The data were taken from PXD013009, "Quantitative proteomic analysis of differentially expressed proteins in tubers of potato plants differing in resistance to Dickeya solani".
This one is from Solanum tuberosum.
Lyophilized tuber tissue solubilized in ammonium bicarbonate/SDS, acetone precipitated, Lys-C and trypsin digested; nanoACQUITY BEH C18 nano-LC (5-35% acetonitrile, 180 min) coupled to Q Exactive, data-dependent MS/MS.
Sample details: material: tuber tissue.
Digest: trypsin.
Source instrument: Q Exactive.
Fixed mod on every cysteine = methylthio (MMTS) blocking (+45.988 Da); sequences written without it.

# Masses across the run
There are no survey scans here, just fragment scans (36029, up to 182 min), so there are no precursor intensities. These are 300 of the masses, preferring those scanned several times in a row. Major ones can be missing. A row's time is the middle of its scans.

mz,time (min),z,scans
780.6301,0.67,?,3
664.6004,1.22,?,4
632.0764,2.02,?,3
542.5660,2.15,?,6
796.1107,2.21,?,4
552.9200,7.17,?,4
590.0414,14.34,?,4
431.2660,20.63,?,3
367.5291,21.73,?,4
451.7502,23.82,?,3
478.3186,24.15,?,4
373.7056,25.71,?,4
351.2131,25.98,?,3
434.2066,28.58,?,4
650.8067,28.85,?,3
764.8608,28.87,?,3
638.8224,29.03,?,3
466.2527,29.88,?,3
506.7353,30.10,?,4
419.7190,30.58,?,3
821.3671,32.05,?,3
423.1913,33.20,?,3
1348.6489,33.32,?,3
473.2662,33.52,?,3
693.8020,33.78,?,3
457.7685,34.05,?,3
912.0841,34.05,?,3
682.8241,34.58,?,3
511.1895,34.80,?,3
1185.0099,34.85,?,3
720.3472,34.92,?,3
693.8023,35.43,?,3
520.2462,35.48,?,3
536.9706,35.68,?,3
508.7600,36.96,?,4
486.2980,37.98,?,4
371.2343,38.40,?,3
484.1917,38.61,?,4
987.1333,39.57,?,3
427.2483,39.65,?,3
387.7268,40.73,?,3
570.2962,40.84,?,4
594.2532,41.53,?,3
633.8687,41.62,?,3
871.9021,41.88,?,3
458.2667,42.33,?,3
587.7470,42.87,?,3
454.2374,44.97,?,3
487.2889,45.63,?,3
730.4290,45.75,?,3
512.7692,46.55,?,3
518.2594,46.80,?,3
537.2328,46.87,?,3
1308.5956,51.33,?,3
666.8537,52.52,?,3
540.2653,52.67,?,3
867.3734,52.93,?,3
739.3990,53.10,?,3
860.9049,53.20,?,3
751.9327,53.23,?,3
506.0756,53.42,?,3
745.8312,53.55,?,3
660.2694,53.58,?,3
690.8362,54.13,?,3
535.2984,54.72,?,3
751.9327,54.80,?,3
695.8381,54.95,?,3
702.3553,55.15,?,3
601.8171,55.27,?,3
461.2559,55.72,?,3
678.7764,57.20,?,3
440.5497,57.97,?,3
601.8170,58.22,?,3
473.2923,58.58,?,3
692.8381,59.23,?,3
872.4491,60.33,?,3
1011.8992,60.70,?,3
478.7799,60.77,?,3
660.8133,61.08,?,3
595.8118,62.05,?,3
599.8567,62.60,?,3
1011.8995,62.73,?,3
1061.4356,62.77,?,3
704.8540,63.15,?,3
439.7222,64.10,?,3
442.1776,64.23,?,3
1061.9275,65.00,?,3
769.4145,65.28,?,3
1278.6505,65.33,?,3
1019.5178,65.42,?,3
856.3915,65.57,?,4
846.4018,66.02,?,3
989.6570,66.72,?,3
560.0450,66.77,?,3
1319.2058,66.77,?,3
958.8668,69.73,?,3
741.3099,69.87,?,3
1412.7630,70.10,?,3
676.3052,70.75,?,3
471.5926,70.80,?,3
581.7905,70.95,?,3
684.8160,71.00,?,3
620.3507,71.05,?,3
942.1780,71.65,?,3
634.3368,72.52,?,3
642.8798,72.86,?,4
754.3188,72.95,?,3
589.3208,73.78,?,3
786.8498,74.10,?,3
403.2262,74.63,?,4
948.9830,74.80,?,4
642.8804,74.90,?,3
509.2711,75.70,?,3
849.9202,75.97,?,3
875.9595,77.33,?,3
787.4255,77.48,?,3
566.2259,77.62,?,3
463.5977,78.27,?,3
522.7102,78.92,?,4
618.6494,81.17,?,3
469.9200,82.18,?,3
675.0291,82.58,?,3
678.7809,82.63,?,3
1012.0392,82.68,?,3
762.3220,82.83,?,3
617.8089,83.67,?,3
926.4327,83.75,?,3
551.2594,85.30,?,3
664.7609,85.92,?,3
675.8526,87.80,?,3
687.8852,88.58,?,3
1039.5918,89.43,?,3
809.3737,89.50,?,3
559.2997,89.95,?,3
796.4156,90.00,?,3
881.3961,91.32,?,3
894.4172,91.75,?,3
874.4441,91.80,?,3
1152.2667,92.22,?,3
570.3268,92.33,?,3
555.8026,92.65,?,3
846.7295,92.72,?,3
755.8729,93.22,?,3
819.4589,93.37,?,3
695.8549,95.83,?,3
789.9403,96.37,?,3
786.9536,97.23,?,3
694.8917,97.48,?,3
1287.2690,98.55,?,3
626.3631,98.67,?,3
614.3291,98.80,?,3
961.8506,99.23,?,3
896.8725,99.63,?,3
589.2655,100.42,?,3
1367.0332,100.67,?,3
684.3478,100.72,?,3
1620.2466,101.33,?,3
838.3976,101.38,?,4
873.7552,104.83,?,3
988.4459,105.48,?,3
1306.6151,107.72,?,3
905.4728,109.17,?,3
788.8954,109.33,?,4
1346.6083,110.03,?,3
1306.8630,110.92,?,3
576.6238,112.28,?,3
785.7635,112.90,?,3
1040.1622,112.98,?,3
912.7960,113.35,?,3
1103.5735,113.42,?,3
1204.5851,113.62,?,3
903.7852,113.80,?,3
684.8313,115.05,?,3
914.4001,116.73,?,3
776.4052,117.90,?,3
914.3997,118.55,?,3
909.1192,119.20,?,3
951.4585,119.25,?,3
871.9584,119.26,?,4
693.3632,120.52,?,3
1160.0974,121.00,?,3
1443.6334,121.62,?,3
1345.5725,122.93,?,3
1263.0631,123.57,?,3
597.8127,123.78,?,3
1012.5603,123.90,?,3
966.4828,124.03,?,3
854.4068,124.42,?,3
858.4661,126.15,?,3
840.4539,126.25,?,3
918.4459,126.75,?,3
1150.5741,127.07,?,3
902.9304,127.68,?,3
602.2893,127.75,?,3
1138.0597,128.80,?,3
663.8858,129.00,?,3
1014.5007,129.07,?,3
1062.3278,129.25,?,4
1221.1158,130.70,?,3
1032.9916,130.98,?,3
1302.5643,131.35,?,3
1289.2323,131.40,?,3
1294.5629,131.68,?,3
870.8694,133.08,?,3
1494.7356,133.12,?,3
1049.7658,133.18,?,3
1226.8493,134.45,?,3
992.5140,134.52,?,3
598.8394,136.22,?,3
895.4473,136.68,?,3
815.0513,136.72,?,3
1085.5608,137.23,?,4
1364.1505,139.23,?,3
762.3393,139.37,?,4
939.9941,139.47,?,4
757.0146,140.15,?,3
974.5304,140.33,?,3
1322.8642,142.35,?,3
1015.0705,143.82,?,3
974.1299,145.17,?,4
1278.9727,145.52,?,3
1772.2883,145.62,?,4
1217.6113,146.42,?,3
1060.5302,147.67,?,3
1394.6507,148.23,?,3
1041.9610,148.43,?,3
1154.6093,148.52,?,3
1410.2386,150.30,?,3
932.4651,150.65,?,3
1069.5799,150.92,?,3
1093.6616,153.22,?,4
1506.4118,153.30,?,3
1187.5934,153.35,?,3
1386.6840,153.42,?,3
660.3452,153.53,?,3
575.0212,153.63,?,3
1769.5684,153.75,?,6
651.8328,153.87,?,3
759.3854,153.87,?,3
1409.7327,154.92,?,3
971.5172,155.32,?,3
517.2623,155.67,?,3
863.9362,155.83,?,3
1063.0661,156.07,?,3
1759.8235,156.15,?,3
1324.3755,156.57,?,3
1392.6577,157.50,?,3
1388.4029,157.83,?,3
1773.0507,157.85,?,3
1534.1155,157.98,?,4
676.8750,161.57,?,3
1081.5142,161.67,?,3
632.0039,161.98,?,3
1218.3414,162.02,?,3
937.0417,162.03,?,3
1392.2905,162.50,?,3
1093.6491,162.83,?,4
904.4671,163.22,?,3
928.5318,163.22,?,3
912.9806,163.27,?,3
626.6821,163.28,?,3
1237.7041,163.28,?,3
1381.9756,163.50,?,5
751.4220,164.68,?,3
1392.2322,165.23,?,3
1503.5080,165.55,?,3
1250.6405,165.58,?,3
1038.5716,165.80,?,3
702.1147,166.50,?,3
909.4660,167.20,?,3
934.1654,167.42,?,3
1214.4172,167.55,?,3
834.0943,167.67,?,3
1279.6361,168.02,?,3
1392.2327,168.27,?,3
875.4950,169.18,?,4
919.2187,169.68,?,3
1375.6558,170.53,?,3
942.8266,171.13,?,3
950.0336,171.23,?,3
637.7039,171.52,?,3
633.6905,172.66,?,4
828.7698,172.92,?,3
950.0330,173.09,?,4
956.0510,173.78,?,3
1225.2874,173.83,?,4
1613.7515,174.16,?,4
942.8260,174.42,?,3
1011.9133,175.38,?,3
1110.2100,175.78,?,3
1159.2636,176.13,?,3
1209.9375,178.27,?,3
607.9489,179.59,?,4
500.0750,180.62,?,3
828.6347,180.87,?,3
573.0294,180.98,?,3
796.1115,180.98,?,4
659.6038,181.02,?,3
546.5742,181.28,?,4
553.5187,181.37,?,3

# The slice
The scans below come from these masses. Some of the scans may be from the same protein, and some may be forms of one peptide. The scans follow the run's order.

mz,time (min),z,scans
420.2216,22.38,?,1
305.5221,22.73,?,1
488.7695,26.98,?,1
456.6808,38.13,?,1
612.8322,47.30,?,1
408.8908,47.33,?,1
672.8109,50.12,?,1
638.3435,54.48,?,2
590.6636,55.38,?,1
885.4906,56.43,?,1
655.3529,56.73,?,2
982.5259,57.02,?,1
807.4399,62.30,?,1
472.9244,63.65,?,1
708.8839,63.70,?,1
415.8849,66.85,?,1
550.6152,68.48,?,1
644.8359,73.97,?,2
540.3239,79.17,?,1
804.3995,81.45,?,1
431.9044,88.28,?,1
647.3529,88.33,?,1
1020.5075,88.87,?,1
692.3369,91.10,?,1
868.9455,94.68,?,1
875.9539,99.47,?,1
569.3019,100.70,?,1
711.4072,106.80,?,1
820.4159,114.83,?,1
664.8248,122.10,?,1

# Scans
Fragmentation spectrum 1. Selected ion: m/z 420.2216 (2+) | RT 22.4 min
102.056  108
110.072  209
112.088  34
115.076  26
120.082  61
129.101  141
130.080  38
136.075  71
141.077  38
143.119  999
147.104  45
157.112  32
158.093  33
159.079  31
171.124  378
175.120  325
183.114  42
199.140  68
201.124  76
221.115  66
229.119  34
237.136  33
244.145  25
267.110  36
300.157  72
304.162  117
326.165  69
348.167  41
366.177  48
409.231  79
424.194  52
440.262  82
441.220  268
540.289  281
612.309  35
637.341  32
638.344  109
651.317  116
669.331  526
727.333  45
Assignments: 175.120 is y1, 304.162 is y2, 441.220 is y3, 540.289 is y4, 669.331 is y5, 300.157 is b3, 158.093 is y1-NH3, 424.194 is y3-NH3, 651.317 is y5-H2O, 326.165 is y5-H2O^2, 143.119 is a2, 201.124 is int. EV-CO, 229.119 is int. EV, 237.136 is int. VH, 267.110 is int. HE, 348.167 is int. EVH-H2O, 366.177 is int. EVH, 102.056 is imm(E), 110.072 is imm(H), 112.088 is imm(R-NH3)
Possible identities:
1. GIEVHER (fairly confident, 95%)

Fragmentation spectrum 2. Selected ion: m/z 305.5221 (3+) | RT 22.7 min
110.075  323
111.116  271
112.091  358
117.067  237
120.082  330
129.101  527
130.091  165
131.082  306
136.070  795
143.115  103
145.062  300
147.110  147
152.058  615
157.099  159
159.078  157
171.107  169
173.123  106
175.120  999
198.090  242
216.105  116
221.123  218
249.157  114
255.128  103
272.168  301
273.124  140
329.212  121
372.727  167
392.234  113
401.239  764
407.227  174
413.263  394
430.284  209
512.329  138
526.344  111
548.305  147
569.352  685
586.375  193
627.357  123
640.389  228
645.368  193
Assignments: 175.120 is y1, 430.284 is y3, 586.375 is y5, 329.212 is y6^2, 372.727 is y7^2, 401.239 is y8^2, 413.263 is y3-NH3, 512.329 is y4-NH3, 569.352 is y5-NH3, 640.389 is y6-NH3, 392.234 is y8-H2O^2, 143.115 is a2
Possible identities:
1. IGSAGVVRR (confident, 99%)

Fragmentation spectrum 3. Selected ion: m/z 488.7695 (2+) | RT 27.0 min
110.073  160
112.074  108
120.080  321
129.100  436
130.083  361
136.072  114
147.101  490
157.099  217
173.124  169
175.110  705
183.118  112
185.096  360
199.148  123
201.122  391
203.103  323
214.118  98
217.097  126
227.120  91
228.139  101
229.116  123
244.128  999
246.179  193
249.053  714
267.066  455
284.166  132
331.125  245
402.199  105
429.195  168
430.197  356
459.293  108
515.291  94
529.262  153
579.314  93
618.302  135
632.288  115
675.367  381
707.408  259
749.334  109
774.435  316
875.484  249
Assignments: 246.179 is y2, 675.367 is y6, 875.484 is y8, 515.291 is b5, 284.166 is b3-H2O
Possible identities:
1. TISNVESVK (tentative, 60%)
2. anything else (tentative, 40%)

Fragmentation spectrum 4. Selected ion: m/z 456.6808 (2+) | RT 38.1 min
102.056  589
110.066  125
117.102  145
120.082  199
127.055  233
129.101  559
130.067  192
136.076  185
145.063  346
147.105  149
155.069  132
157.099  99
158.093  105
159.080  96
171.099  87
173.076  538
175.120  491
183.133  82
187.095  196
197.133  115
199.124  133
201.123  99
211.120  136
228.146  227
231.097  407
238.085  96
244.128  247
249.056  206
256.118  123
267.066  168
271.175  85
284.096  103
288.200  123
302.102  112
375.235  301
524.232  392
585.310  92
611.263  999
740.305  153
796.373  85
Assignments: 175.120 is y1, 288.200 is y2, 375.235 is y3, 524.232 is y4, 611.263 is y5, 740.305 is y6, 302.102 is b3, 158.093 is y1-NH3, 271.175 is y2-NH3, 145.063 is a2, 102.056 is imm(E)
Possible identities:
1. DGESCSIR (confident, 99%)

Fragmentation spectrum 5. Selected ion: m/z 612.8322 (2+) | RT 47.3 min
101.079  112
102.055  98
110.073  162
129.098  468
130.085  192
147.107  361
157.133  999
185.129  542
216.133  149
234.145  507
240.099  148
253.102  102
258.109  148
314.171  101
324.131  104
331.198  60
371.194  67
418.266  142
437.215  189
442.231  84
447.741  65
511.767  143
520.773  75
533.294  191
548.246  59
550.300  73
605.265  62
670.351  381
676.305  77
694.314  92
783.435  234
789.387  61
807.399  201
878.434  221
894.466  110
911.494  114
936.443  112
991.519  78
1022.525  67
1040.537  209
Assignments: 234.145 is y2, 418.266 is y4, 533.294 is y5, 670.351 is y6, 783.435 is y7, 911.494 is y8, 1040.537 is y9, 520.773 is y9^2, 185.129 is b2, 314.171 is b3, 442.231 is b4, 807.399 is b7, 878.434 is b8, 991.519 is b9, 130.085 is y1-NH3, 216.133 is y2-H2O, 894.466 is y8-NH3, 447.741 is y8-NH3^2, 1022.525 is y9-H2O, 511.767 is y9-H2O^2, 789.387 is b7-H2O, 157.133 is a2, 240.099 is int. EQ-H2O, 258.109 is int. EQ, 324.131 is int. HDA, 371.194 is int. LEQ, 437.215 is int. LHDA, 102.055 is imm(E), 110.073 is imm(H)
Possible identities:
1. ALEQLHDAISK (confident, 99%)

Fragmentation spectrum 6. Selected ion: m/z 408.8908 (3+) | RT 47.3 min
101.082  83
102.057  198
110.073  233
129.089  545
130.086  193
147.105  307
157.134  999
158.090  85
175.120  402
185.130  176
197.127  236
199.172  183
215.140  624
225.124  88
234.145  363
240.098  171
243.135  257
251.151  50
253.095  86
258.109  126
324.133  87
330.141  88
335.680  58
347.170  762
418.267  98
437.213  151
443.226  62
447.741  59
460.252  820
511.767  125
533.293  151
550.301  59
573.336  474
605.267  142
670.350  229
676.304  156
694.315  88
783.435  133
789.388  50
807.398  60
The same neutral mass as scan 5, at another charge and at about the same time. Shared peaks include scan 5's b2, b7, y2, y4, y5, y6 and y7.
Assignments: 234.145 is y2, 418.267 is y4, 533.293 is y5, 670.350 is y6, 335.680 is y6^2, 783.435 is y7, 185.130 is b2, 807.398 is b7, 130.086 is y1-NH3, 447.741 is y8-NH3^2, 511.767 is y9-H2O^2, 789.388 is b7-H2O, 157.134 is a2, 324.133 is int. HDA, 437.213 is int. LHDA, 110.073 is imm(H)
Possible identities:
1. ALEQLHDAISK (confident, 99%)

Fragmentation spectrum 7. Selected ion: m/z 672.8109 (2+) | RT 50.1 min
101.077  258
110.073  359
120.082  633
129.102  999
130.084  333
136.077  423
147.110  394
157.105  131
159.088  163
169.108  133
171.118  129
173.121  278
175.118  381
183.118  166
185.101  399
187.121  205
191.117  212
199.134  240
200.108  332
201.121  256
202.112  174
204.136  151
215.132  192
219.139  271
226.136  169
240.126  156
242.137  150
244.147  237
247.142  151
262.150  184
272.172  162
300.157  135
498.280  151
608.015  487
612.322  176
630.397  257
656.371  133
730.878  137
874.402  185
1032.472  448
Assignments: 175.118 is y1, 262.150 is y2, 498.280 is y4, 612.322 is y5, 874.402 is y7, 1032.472 is y9, 110.073 is imm(H)
Possible identities:
1. [Acetyl]-AAQGTCLNHVSR (confident, 99%)

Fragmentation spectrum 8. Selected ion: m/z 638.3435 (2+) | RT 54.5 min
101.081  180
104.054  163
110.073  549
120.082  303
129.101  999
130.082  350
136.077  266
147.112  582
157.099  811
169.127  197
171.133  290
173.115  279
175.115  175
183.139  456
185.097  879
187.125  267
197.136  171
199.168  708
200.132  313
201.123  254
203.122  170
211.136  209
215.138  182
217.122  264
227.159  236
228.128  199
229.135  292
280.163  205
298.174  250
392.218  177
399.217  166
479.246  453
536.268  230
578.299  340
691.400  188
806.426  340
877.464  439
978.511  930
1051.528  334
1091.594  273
Assignments: 147.112 is y1, 392.218 is y4, 479.246 is y5, 691.400 is y7, 806.426 is y8, 877.464 is y9, 978.511 is y10, 1091.594 is y11, 298.174 is b3, 129.101 is y1-H2O, 280.163 is b3-H2O, 157.099 is a2
Possible identities:
1. SPITADIVSGSTK (confident, 99%)

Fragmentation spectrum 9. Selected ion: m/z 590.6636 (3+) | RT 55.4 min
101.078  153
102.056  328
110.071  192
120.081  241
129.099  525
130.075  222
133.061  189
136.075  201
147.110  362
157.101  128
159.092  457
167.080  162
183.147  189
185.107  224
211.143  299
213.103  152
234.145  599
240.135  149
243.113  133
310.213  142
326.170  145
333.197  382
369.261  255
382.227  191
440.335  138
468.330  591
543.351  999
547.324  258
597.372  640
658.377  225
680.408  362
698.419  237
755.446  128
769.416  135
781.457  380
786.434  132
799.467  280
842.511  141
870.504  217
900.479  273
Assignments: 147.110 is y1, 234.145 is y2, 543.351 is y5, 658.377 is y6, 786.434 is y7, 900.479 is y8, 369.261 is b3, 468.330 is b4, 597.372 is b5, 698.419 is b6, 799.467 is b7, 870.504 is b8, 769.416 is y7-NH3, 680.408 is b6-H2O, 781.457 is b7-H2O, 440.335 is a4, 842.511 is a8, 211.143 is int. PL, 310.213 is int. PLV, 326.170 is int. DPL, 102.056 is imm(E)
Possible identities:
1. RLVVETTANQDPLVSK (confident, 99%)

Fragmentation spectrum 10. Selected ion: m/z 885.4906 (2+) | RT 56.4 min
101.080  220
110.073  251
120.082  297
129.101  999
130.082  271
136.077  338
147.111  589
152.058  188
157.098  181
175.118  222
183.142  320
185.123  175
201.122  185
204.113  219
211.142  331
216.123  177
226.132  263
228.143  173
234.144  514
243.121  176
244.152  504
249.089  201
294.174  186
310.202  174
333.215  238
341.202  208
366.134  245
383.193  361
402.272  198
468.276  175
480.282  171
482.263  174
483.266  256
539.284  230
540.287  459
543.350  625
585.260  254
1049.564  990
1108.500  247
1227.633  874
Same neutral mass as scan 9, at another charge. Shared peaks include scan 9's y1, y2 and y5.
Assignments: 147.111 is y1, 234.144 is y2, 333.215 is y3, 543.350 is y5, 1227.633 is b11, 129.101 is y1-H2O
Possible identities:
1. RLVVETTANQDPLVSK (fairly confident, 90%)

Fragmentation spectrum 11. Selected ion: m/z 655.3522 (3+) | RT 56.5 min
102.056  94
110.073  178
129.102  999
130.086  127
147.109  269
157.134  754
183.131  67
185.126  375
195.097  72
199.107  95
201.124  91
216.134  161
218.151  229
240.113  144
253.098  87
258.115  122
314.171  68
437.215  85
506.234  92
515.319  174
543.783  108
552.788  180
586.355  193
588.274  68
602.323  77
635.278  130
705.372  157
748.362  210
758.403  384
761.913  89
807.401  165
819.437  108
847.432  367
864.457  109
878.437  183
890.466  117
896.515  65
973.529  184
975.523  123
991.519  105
Against scan 6, this peptide measures about 739.38 Da heavier. Recurring here: scan 6's b2 and b7. Moved by the same mass, divided by the ion's charge: that scan's y2 to 973.529 (y10 here), y6^2 to 705.372 (y14^2 here).
Assignments: 218.151 is y2, 515.319 is y5, 586.355 is y6, 758.403 is y8, 973.529 is y10, 705.372 is y14^2, 761.913 is y15^2, 890.466 is y17^2, 185.126 is b2, 314.171 is b3, 807.401 is b7, 878.437 is b8, 991.519 is b9, 129.102 is y1-H2O, 130.086 is y1-NH3, 201.124 is y2-NH3, 157.134 is a2, 199.107 is int. PT, 216.134 is int. SK, 437.215 is int. LHDA, 102.056 is imm(E), 110.073 is imm(H)
Possible identities:
1. ALEQLHDAISKGDAPTVAK (confident, 99%)

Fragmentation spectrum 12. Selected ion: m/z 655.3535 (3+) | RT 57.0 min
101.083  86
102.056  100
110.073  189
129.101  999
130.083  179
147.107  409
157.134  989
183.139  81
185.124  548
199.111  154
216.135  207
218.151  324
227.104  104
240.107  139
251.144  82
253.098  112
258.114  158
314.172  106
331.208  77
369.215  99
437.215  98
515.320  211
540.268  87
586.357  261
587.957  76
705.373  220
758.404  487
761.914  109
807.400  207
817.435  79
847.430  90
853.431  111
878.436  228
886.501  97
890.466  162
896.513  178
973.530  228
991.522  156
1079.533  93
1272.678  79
Same precursor as scan 11. Recurring here: scan 11's y2, y5, y6, y8, y10, y14^2, y15^2 and y17^2.
Assignments: 218.151 is y2, 515.320 is y5, 586.357 is y6, 758.404 is y8, 886.501 is y9, 973.530 is y10, 1272.678 is y13, 705.373 is y14^2, 761.914 is y15^2, 890.466 is y17^2, 314.172 is b3, 807.400 is b7, 878.436 is b8, 991.522 is b9, 129.101 is y1-H2O, 817.435 is y16-NH3^2, 157.134 is a2, 216.135 is int. SK, 369.215 is int. APTV, 437.215 is int. LHDA, 102.056 is imm(E), 110.073 is imm(H)
Possible identities:
1. ALEQLHDAISKGDAPTVAK (confident, 99%)

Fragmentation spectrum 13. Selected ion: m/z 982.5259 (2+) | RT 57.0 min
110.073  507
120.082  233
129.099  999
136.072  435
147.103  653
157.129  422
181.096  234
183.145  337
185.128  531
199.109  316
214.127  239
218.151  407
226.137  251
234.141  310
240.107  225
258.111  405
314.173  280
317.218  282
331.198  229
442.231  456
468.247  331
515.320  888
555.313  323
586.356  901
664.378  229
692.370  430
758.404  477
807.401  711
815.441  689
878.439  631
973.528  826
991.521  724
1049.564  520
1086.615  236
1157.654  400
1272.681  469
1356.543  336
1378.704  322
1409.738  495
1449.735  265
The same neutral mass as scan 12, at another charge and at about the same time. Recurring here: that scan's b8, b9, y2, y5, y6, y8, y10 and y13.
Assignments: 218.151 is y2, 317.218 is y3, 515.320 is y5, 586.356 is y6, 758.404 is y8, 973.528 is y10, 1086.615 is y11, 1157.654 is y12, 1272.681 is y13, 1409.738 is y14, 185.128 is b2, 314.173 is b3, 442.231 is b4, 555.313 is b5, 692.370 is b6, 807.401 is b7, 878.439 is b8, 991.521 is b9, 1378.704 is b13, 1449.735 is b14, 664.378 is a6, 181.096 is int. PT-H2O, 199.109 is int. PT, 258.111 is int. EQ, 110.073 is imm(H)
Possible identities:
1. ALEQLHDAISKGDAPTVAK (confident, 99%)

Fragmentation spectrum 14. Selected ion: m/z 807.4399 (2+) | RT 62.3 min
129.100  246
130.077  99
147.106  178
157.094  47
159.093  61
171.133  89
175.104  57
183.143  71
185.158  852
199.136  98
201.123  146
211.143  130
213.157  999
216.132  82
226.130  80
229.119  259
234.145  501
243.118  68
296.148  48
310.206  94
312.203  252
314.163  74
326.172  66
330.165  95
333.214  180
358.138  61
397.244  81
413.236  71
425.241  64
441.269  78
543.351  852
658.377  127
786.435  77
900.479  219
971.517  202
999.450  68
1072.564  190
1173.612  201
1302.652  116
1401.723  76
Relative to scan 10, this peptide measures about 156.10 Da lighter. Recurring here: scan 10's y2, y3 and y5.
Assignments: 234.145 is y2, 333.214 is y3, 543.351 is y5, 658.377 is y6, 786.435 is y7, 900.479 is y8, 971.517 is y9, 1072.564 is y10, 1173.612 is y11, 1302.652 is y12, 1401.723 is y13, 213.157 is b2, 441.269 is b4, 216.132 is y2-H2O, 201.123 is int. VE-CO, 211.143 is int. PL, 229.119 is int. VE, 326.172 is int. DPL, 330.165 is int. VET, 358.138 is int. NQD, 397.244 is int. PLVS, 425.241 is int. DPLV
Possible identities:
1. LVVETTANQDPLVSK (confident, 99%)

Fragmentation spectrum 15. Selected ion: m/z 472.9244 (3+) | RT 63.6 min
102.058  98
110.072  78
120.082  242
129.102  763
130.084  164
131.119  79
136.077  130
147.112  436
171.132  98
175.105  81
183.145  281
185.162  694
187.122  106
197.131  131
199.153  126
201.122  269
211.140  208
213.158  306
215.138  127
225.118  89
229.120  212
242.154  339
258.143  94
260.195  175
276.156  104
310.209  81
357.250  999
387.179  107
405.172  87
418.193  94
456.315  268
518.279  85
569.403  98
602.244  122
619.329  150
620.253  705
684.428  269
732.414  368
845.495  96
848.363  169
Assignments: 147.112 is y1, 260.195 is y2, 357.250 is y3, 456.315 is y4, 569.403 is y5, 684.428 is y6, 418.193 is b4, 620.253 is b6, 848.363 is b8, 129.102 is y1-H2O, 130.084 is y1-NH3, 602.244 is b6-H2O
Possible identities:
1. KSSDSDIDIVPLK (confident, 99%)

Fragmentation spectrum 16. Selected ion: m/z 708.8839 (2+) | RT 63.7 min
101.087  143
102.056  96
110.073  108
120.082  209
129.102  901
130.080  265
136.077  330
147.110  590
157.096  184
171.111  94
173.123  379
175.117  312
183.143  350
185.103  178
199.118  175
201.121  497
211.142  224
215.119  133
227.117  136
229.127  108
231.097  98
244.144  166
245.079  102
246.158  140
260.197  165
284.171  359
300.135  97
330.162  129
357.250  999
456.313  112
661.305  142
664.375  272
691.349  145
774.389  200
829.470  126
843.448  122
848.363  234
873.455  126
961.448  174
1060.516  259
The same neutral mass as scan 15, in a different charge state and at about the same time. Shared peaks include that scan's b8, y2, y3 and y4.
Assignments: 260.197 is y2, 357.250 is y3, 456.313 is y4, 848.363 is b8, 961.448 is b9, 1060.516 is b10, 129.102 is y1-H2O
Possible identities:
1. KSSDSDIDIVPLK (fairly confident, 90%)

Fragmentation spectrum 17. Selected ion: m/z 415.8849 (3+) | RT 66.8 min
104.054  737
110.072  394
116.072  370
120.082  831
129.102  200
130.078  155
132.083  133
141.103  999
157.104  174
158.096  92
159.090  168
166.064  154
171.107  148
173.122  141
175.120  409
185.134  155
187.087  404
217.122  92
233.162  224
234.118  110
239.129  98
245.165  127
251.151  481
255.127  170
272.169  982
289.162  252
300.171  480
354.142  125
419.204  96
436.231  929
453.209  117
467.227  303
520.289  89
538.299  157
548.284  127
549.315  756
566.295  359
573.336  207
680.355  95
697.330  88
Assignments: 175.120 is y1, 289.162 is y2, 436.231 is y3, 549.315 is y4, 680.355 is y5, 251.151 is b2, 467.227 is b4, 234.118 is b4^2, 566.295 is b5, 697.330 is b6, 419.204 is y3-NH3, 548.284 is b5-H2O, 538.299 is a5, 354.142 is int. HTD, 453.209 is int. HTDV, 104.054 is imm(M), 110.072 is imm(H), 120.082 is imm(F)
Possible identities:
1. IHTDVMLFNR (confident, 99%)

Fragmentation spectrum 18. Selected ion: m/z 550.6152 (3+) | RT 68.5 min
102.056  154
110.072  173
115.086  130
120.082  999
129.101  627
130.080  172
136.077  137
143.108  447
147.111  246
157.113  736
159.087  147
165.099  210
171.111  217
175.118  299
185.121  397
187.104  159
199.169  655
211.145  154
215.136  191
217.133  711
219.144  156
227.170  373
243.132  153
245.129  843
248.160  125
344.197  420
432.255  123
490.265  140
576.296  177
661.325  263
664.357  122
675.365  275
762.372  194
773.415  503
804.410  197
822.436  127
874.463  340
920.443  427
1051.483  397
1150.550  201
Assignments: 147.111 is y1, 432.255 is y3, 661.325 is y6, 762.372 is y7, 920.443 is y9, 1051.483 is y10, 1150.550 is y11, 129.101 is a2, 344.197 is int. VPF, 102.056 is imm(E), 120.082 is imm(F)
Possible identities:
1. VGVPFVMGTTGGDREK (fairly confident, 90%)

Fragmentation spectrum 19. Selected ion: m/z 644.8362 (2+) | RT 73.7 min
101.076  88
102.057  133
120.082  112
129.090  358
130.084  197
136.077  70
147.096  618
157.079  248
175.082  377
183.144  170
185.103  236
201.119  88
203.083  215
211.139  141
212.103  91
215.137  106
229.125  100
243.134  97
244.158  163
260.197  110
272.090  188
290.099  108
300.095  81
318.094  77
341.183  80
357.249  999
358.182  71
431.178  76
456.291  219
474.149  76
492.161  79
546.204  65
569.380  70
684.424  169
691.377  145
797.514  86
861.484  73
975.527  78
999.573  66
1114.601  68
Against scan 15, this peptide measures about 128.09 Da lighter. Recurring here: that scan's y2, y3 and y6. Moved by the same mass: scan 15's b4 to 290.099 (b3 here), b6 to 492.161 (b5 here).
Assignments: 260.197 is y2, 357.249 is y3, 684.424 is y6, 797.514 is y7, 999.573 is y9, 1114.601 is y10, 290.099 is b3, 492.161 is b5, 272.090 is b3-H2O, 474.149 is b5-H2O, 318.094 is int. DSD, 431.178 is int. DSDI
Possible identities:
1. SSDSDIDIVPLK (confident, 99%)

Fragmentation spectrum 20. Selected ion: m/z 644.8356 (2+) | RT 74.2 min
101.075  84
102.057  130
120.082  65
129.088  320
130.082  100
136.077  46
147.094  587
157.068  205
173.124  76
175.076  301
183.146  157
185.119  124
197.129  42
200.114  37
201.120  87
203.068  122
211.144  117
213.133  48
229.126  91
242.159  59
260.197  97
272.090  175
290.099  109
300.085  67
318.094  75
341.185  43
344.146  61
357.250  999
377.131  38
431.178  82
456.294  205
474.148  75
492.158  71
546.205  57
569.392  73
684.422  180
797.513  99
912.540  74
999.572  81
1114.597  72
Same precursor as scan 19. Recurring here: scan 19's b3, b5, y2, y3, y6, y7, y9 and y10.
Assignments: 260.197 is y2, 357.250 is y3, 684.422 is y6, 797.513 is y7, 912.540 is y8, 999.572 is y9, 1114.597 is y10, 290.099 is b3, 377.131 is b4, 492.158 is b5, 272.090 is b3-H2O, 474.148 is b5-H2O, 300.085 is int. DSD-H2O, 318.094 is int. DSD, 344.146 is int. DID, 431.178 is int. DSDI
Possible identities:
1. SSDSDIDIVPLK (confident, 99%)

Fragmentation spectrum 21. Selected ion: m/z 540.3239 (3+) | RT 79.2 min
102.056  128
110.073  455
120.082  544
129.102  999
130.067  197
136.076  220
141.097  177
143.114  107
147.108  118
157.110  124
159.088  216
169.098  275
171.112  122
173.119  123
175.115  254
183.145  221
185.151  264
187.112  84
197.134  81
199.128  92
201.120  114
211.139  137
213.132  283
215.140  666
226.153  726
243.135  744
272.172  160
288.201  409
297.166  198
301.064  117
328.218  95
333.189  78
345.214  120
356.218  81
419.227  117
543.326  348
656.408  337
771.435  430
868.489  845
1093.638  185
Assignments: 333.189 is y3, 543.326 is y5, 656.408 is y6, 771.435 is y7, 868.489 is y8, 1093.638 is y10, 243.135 is b2, 356.218 is b3, 157.110 is y1-H2O, 215.140 is a2, 102.056 is imm(E)
Possible identities:
1. IEIVAPKPDIPLSAR (confident, 99%)

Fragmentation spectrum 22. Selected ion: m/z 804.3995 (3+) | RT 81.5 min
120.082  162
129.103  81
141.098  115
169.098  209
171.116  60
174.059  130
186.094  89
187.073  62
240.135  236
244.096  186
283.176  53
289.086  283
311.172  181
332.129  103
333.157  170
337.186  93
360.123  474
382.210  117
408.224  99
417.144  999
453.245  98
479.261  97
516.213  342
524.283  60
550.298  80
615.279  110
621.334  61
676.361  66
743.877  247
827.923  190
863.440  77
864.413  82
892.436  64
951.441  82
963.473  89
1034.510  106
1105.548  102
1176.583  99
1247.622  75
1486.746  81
Assignments: 676.361 is y6, 892.436 is y8, 963.473 is y9, 1034.510 is y10, 1105.548 is y11, 1176.583 is y12, 1247.622 is y13, 1486.746 is y16, 743.877 is y16^2, 827.923 is y18^2, 863.440 is y19^2, 174.059 is b1, 289.086 is b2, 360.123 is b3, 417.144 is b4, 516.213 is b5, 615.279 is b6, 129.103 is y1-H2O, 332.129 is a3, 169.098 is int. AP, 187.073 is int. DA, 240.135 is int. AAP, 311.172 is int. AAPA, 337.186 is int. APAP, 382.210 is int. PAAAA, 408.224 is int. PAPAA, 453.245 is int. PAAAAA, 479.261 is int. PAPAAA
Possible identities:
1. [Acetyl]-MDAGVVAAPAPAAAAAAATDASKENK (confident, 99%)

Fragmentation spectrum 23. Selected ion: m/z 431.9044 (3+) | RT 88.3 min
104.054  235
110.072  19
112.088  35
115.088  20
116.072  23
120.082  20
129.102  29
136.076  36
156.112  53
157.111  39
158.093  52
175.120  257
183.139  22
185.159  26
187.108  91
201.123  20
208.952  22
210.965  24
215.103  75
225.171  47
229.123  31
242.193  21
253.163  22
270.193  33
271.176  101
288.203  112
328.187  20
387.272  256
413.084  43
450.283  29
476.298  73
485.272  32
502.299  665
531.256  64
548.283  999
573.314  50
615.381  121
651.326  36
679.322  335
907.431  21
Assignments: 175.120 is y1, 288.203 is y2, 387.272 is y3, 502.299 is y4, 615.381 is y5, 270.193 is b2, 548.283 is b4, 679.322 is b5, 907.431 is b7, 158.093 is y1-NH3, 271.176 is y2-NH3, 485.272 is y4-NH3, 253.163 is b2-NH3, 531.256 is b4-NH3, 651.326 is a5, 187.108 is int. DV-CO, 215.103 is int. DV, 328.187 is int. IDV, 104.054 is imm(M), 112.088 is imm(R-NH3), 136.076 is imm(Y)
Possible identities:
1. RIYDMIDVLR (confident, 99%)

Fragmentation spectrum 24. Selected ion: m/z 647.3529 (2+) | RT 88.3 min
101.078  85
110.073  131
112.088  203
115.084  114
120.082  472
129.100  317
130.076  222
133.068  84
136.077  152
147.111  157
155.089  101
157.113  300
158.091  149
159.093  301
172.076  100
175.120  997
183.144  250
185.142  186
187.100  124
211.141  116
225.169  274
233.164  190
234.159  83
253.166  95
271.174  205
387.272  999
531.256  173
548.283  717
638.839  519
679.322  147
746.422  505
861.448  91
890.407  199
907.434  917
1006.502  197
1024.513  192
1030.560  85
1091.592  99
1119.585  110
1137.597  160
Same neutral mass as scan 23, at another charge and at about the same time. Recurring here: that scan's b4, b5, b7, y1 and y3.
Assignments: 175.120 is y1, 387.272 is y3, 746.422 is y6, 861.448 is y7, 1024.513 is y8, 1137.597 is y9, 548.283 is b4, 679.322 is b5, 907.434 is b7, 1006.502 is b8, 1119.585 is b9, 158.091 is y1-NH3, 271.174 is y2-NH3, 253.166 is b2-NH3, 531.256 is b4-NH3, 890.407 is b7-NH3, 1091.592 is a9, 638.839 is precursor-NH3^2, 112.088 is imm(R-NH3), 136.077 is imm(Y)
Possible identities:
1. RIYDMIDVLR (confident, 99%)

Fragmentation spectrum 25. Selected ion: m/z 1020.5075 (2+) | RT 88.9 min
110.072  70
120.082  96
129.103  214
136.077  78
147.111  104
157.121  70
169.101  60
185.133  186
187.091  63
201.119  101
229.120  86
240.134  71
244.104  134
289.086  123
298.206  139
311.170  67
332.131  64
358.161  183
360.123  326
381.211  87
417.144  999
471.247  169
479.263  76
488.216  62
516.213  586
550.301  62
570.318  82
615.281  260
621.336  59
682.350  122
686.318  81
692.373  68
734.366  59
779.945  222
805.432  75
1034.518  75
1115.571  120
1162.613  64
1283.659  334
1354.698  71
Against scan 22, the neutral mass is about 371.18 Da lighter. The peaks in common include scan 22's b2, b3, b4, b5 and b6. Shifted by that mass: that scan's y11 to 734.366 (y8 here), y16 to 1115.571 (y13 here).
Assignments: 147.111 is y1, 734.366 is y8, 1115.571 is y13, 1283.659 is y15, 1354.698 is y16, 289.086 is b2, 360.123 is b3, 417.144 is b4, 516.213 is b5, 615.281 is b6, 686.318 is b7, 129.103 is y1-H2O, 332.131 is a3, 488.216 is a5, 240.134 is int. AAP, 311.170 is int. AAPA, 479.263 is int. PAPAAA
Possible identities:
1. [Acetyl]-MDAGVVAAPAPAAAAAAATDASK (fairly confident, 90%)

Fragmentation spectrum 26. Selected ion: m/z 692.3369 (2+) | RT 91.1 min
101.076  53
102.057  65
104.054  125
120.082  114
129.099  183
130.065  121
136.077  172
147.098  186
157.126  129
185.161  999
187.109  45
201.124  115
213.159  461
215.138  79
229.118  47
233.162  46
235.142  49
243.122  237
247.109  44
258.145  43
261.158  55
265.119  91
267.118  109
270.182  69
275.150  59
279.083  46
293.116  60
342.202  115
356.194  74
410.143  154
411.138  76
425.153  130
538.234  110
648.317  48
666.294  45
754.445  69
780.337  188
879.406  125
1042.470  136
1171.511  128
Assignments: 425.153 is y3, 538.234 is y4, 666.294 is y5, 780.337 is y6, 879.406 is y7, 1042.470 is y8, 1171.511 is y9, 213.159 is b2, 342.202 is b3, 258.145 is y2-H2O, 356.194 is int. NQL, 136.077 is imm(Y)
Possible identities:
1. VLEYVNQLCEK (confident, 99%)

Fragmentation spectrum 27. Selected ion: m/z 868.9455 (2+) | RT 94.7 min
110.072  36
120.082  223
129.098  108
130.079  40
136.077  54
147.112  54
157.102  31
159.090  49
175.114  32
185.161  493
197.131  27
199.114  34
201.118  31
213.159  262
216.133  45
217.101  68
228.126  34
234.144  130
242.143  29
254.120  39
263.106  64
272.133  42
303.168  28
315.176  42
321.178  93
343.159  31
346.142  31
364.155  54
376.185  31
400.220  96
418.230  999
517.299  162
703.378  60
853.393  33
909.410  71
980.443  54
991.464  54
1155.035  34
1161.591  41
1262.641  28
Assignments: 147.112 is y1, 234.144 is y2, 321.178 is y3, 418.230 is y4, 517.299 is y5, 703.378 is y6, 1161.591 is y11, 1262.641 is y12, 213.159 is b2, 216.133 is y2-H2O, 303.168 is y3-H2O, 400.220 is y4-H2O, 197.131 is int. VP, 376.185 is int. IFD, 120.082 is imm(F), 159.090 is imm(W)
Possible identities:
1. VIFDTGSSNLWVPSSK (confident, 99%)

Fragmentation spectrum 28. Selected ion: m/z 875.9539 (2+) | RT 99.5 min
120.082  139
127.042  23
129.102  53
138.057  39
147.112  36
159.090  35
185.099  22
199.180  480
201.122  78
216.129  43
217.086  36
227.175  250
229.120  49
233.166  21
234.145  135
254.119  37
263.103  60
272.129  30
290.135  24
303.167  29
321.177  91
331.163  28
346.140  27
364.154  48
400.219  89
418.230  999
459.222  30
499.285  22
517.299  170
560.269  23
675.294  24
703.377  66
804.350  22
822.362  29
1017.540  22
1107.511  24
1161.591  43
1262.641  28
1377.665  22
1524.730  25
Assignments: 147.112 is y1, 234.145 is y2, 321.177 is y3, 418.230 is y4, 517.299 is y5, 703.377 is y6, 1017.540 is y9, 1161.591 is y11, 1262.641 is y12, 1377.665 is y13, 1524.730 is y14, 227.175 is b2, 129.102 is y1-H2O, 303.167 is y3-H2O, 400.219 is y4-H2O, 499.285 is y5-H2O, 199.180 is a2, 263.103 is int. FD, 346.140 is int. FDT-H2O, 364.154 is int. FDT, 120.082 is imm(F), 159.090 is imm(W)
Possible identities:
1. IIFDTGSSNLWVPSSK (confident, 99%)

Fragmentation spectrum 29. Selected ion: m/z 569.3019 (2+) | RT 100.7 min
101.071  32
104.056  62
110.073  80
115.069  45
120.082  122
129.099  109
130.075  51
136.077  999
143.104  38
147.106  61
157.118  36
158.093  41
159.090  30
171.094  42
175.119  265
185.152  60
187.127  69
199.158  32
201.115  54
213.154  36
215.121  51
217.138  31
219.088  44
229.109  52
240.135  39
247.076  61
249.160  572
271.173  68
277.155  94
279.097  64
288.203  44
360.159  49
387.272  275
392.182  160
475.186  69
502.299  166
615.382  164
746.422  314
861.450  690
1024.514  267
Against scan 24, the neutral mass is about 156.10 Da lighter. Recurring here: scan 24's y1, y3, y6, y7 and y8. Shifted by that mass: that scan's b4 to 392.182 (b3 here).
Assignments: 175.119 is y1, 288.203 is y2, 387.272 is y3, 502.299 is y4, 615.382 is y5, 746.422 is y6, 861.450 is y7, 1024.514 is y8, 277.155 is b2, 392.182 is b3, 158.093 is y1-NH3, 249.160 is a2, 247.076 is int. DM, 279.097 is int. YD, 360.159 is int. DMI, 475.186 is int. DMID, 136.077 is imm(Y)
Possible identities:
1. IYDMIDVLR (confident, 99%)

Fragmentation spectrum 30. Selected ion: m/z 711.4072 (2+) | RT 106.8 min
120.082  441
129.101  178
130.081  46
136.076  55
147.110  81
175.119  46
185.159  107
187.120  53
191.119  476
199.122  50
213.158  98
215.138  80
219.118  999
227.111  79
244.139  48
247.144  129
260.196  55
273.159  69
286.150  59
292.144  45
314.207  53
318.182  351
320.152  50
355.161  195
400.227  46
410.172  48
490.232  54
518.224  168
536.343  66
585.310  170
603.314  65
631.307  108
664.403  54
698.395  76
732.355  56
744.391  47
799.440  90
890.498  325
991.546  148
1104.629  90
Assignments: 260.196 is y2, 536.343 is y4, 664.403 is y5, 890.498 is y7, 991.546 is y8, 1104.629 is y9, 318.182 is b3, 129.101 is y1-H2O, 191.119 is a2, 314.207 is int. VLT, 355.161 is int. PEQ, 518.224 is int. PEQY, 631.307 is int. PEQYI, 744.391 is int. PEQYIL, 120.082 is imm(F), 136.076 is imm(Y)
Possible identities:
1. AFVLTPEQYILK (confident, 99%)
Probably co-isolated: VFFDLTIGGAPAGR, 2+, precursor 710.88. Ions: 175.119 is y1, 247.144 is b2, 400.227 is y4, 585.310 is y7, 698.395 is y8, 799.440 is y9

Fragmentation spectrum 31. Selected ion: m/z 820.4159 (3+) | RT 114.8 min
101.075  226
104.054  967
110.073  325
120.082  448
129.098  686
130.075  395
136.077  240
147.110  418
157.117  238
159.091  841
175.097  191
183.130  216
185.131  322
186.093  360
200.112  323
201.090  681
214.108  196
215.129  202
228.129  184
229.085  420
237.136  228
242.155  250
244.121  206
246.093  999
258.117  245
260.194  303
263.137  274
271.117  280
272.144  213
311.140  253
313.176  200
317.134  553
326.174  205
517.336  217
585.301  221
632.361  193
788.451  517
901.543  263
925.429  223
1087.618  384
Assignments: 147.110 is y1, 260.194 is y2, 517.336 is y4, 632.361 is y5, 788.451 is y7, 901.543 is y8, 1087.618 is y9, 246.093 is b2, 925.429 is b10-H2O, 104.054 is imm(M), 159.091 is imm(W)
Possible identities:
1. MNAEGAALQGSGWVWLGVDKELK (fairly confident, 90%)

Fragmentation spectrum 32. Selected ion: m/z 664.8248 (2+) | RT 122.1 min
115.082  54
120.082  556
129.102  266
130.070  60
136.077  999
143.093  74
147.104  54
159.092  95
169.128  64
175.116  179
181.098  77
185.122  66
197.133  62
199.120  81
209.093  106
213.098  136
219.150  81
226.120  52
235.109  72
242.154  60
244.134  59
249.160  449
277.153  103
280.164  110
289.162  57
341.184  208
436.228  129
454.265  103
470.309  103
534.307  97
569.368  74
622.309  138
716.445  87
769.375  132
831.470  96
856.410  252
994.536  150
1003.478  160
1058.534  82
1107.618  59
Assignments: 175.116 is y1, 289.162 is y2, 436.228 is y3, 622.309 is y4, 769.375 is y5, 856.410 is y6, 1003.478 is y7, 209.093 is b2-H2O, 120.082 is imm(F), 159.092 is imm(W)
Possible identities:
1. EPVFSFWFNR (confident, 99%)

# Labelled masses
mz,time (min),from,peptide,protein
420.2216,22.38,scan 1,GIEVHER,VOC domain-containing protein (A0ABQ7TWF7)
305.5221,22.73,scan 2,IGSAGVVRR,40S ribosomal protein S5 (K7W5Q8)
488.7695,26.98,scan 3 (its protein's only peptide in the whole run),TISNVESVK (uncertain),"Uncharacterized protein (M1DW97), if the peptide is right (rests on one peptide)"
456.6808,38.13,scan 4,DGESCSIR,Aspartic protease (M1BK48)
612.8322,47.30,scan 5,ALEQLHDAISK,Superoxide dismutase (A0ABQ7UG49)
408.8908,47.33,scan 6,ALEQLHDAISK,Superoxide dismutase (A0ABQ7UG49)
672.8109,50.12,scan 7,[Acetyl]-AAQGTCLNHVSR,VOC domain-containing protein (A0ABQ7TWF7)
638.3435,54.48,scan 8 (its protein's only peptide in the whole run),SPITADIVSGSTK,Peptidase S9 prolyl oligopeptidase catalytic domain-containing protein (A0ABQ7V764) (rests on one peptide)
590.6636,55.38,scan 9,RLVVETTANQDPLVSK,Superoxide dismutase (A0ABQ7UG49)
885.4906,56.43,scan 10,RLVVETTANQDPLVSK,Superoxide dismutase (A0ABQ7UG49)
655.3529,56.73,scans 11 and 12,ALEQLHDAISKGDAPTVAK,Superoxide dismutase (A0ABQ7UG49)
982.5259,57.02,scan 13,ALEQLHDAISKGDAPTVAK,Superoxide dismutase (A0ABQ7UG49)
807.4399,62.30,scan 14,LVVETTANQDPLVSK,Superoxide dismutase (A0ABQ7UG49)
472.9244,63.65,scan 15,KSSDSDIDIVPLK,Aspartic protease (M1BK48)
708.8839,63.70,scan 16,KSSDSDIDIVPLK,Aspartic protease (M1BK48)
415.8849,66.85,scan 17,IHTDVMLFNR,40S ribosomal protein S5 (K7W5Q8)
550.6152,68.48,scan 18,VGVPFVMGTTGGDREK,4-hydroxy-tetrahydrodipicolinate reductase (A0ABQ7WX44)
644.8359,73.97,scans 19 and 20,SSDSDIDIVPLK,Aspartic protease (M1BK48)
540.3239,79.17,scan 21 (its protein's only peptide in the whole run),IEIVAPKPDIPLSAR,RRM domain-containing protein (A0ABQ7UZN8) (rests on one peptide)
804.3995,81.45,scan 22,[Acetyl]-MDAGVVAAPAPAAAAAAATDASKENK,40S ribosomal protein S5 (K7W5Q8)
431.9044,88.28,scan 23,RIYDMIDVLR,4-hydroxy-tetrahydrodipicolinate reductase (A0ABQ7WX44)
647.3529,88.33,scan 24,RIYDMIDVLR,4-hydroxy-tetrahydrodipicolinate reductase (A0ABQ7WX44)
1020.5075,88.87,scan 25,[Acetyl]-MDAGVVAAPAPAAAAAAATDASK,40S ribosomal protein S5 (K7W5Q8)
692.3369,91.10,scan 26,VLEYVNQLCEK,Aspartic protease (M1BK48)
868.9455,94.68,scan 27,VIFDTGSSNLWVPSSK,a variant or close relative of Aspartic protease (M1BK48)
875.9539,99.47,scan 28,IIFDTGSSNLWVPSSK,Aspartic protease (M1BK48)
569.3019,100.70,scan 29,IYDMIDVLR,4-hydroxy-tetrahydrodipicolinate reductase (A0ABQ7WX44)
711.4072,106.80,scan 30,AFVLTPEQYILK,Aspartic protease (M1BK48)
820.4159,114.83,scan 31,MNAEGAALQGSGWVWLGVDKELK,Superoxide dismutase (A0ABQ7UG49)
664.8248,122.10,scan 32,EPVFSFWFNR,Aspartic protease (M1BK48)

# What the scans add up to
- Scans 1 and 7: 2 peptides of VOC domain-containing protein (KY290_037545, A0ABQ7TWF7). These scans cover residues 2-13 and 106-112 of its 143 residues.
- Scans 2, 17, 22 and 25: 4 peptides of 40S ribosomal protein S5 (K7W5Q8). These scans cover residues 1-36 and 143-151 of its 219 residues.
- Scans 4, 15, 16, 19, 20, 26, 27, 28, 30 and 32: 8 peptides of Aspartic protease (LOC102577765, M1BK48) or of its close relatives.
- Scans 5, 6, 9, 10, 11, 12, 13, 14 and 31: 5 peptides of Superoxide dismutase (KY290_027822, A0ABQ7UG49). These scans cover residues 67-85 and 140-178 of its 228 residues.
- Scans 18, 23, 24 and 29: 3 peptides of 4-hydroxy-tetrahydrodipicolinate reductase (KY290_004128, A0ABQ7WX44). These scans cover residues 149-164 and 318-327 of its 332 residues.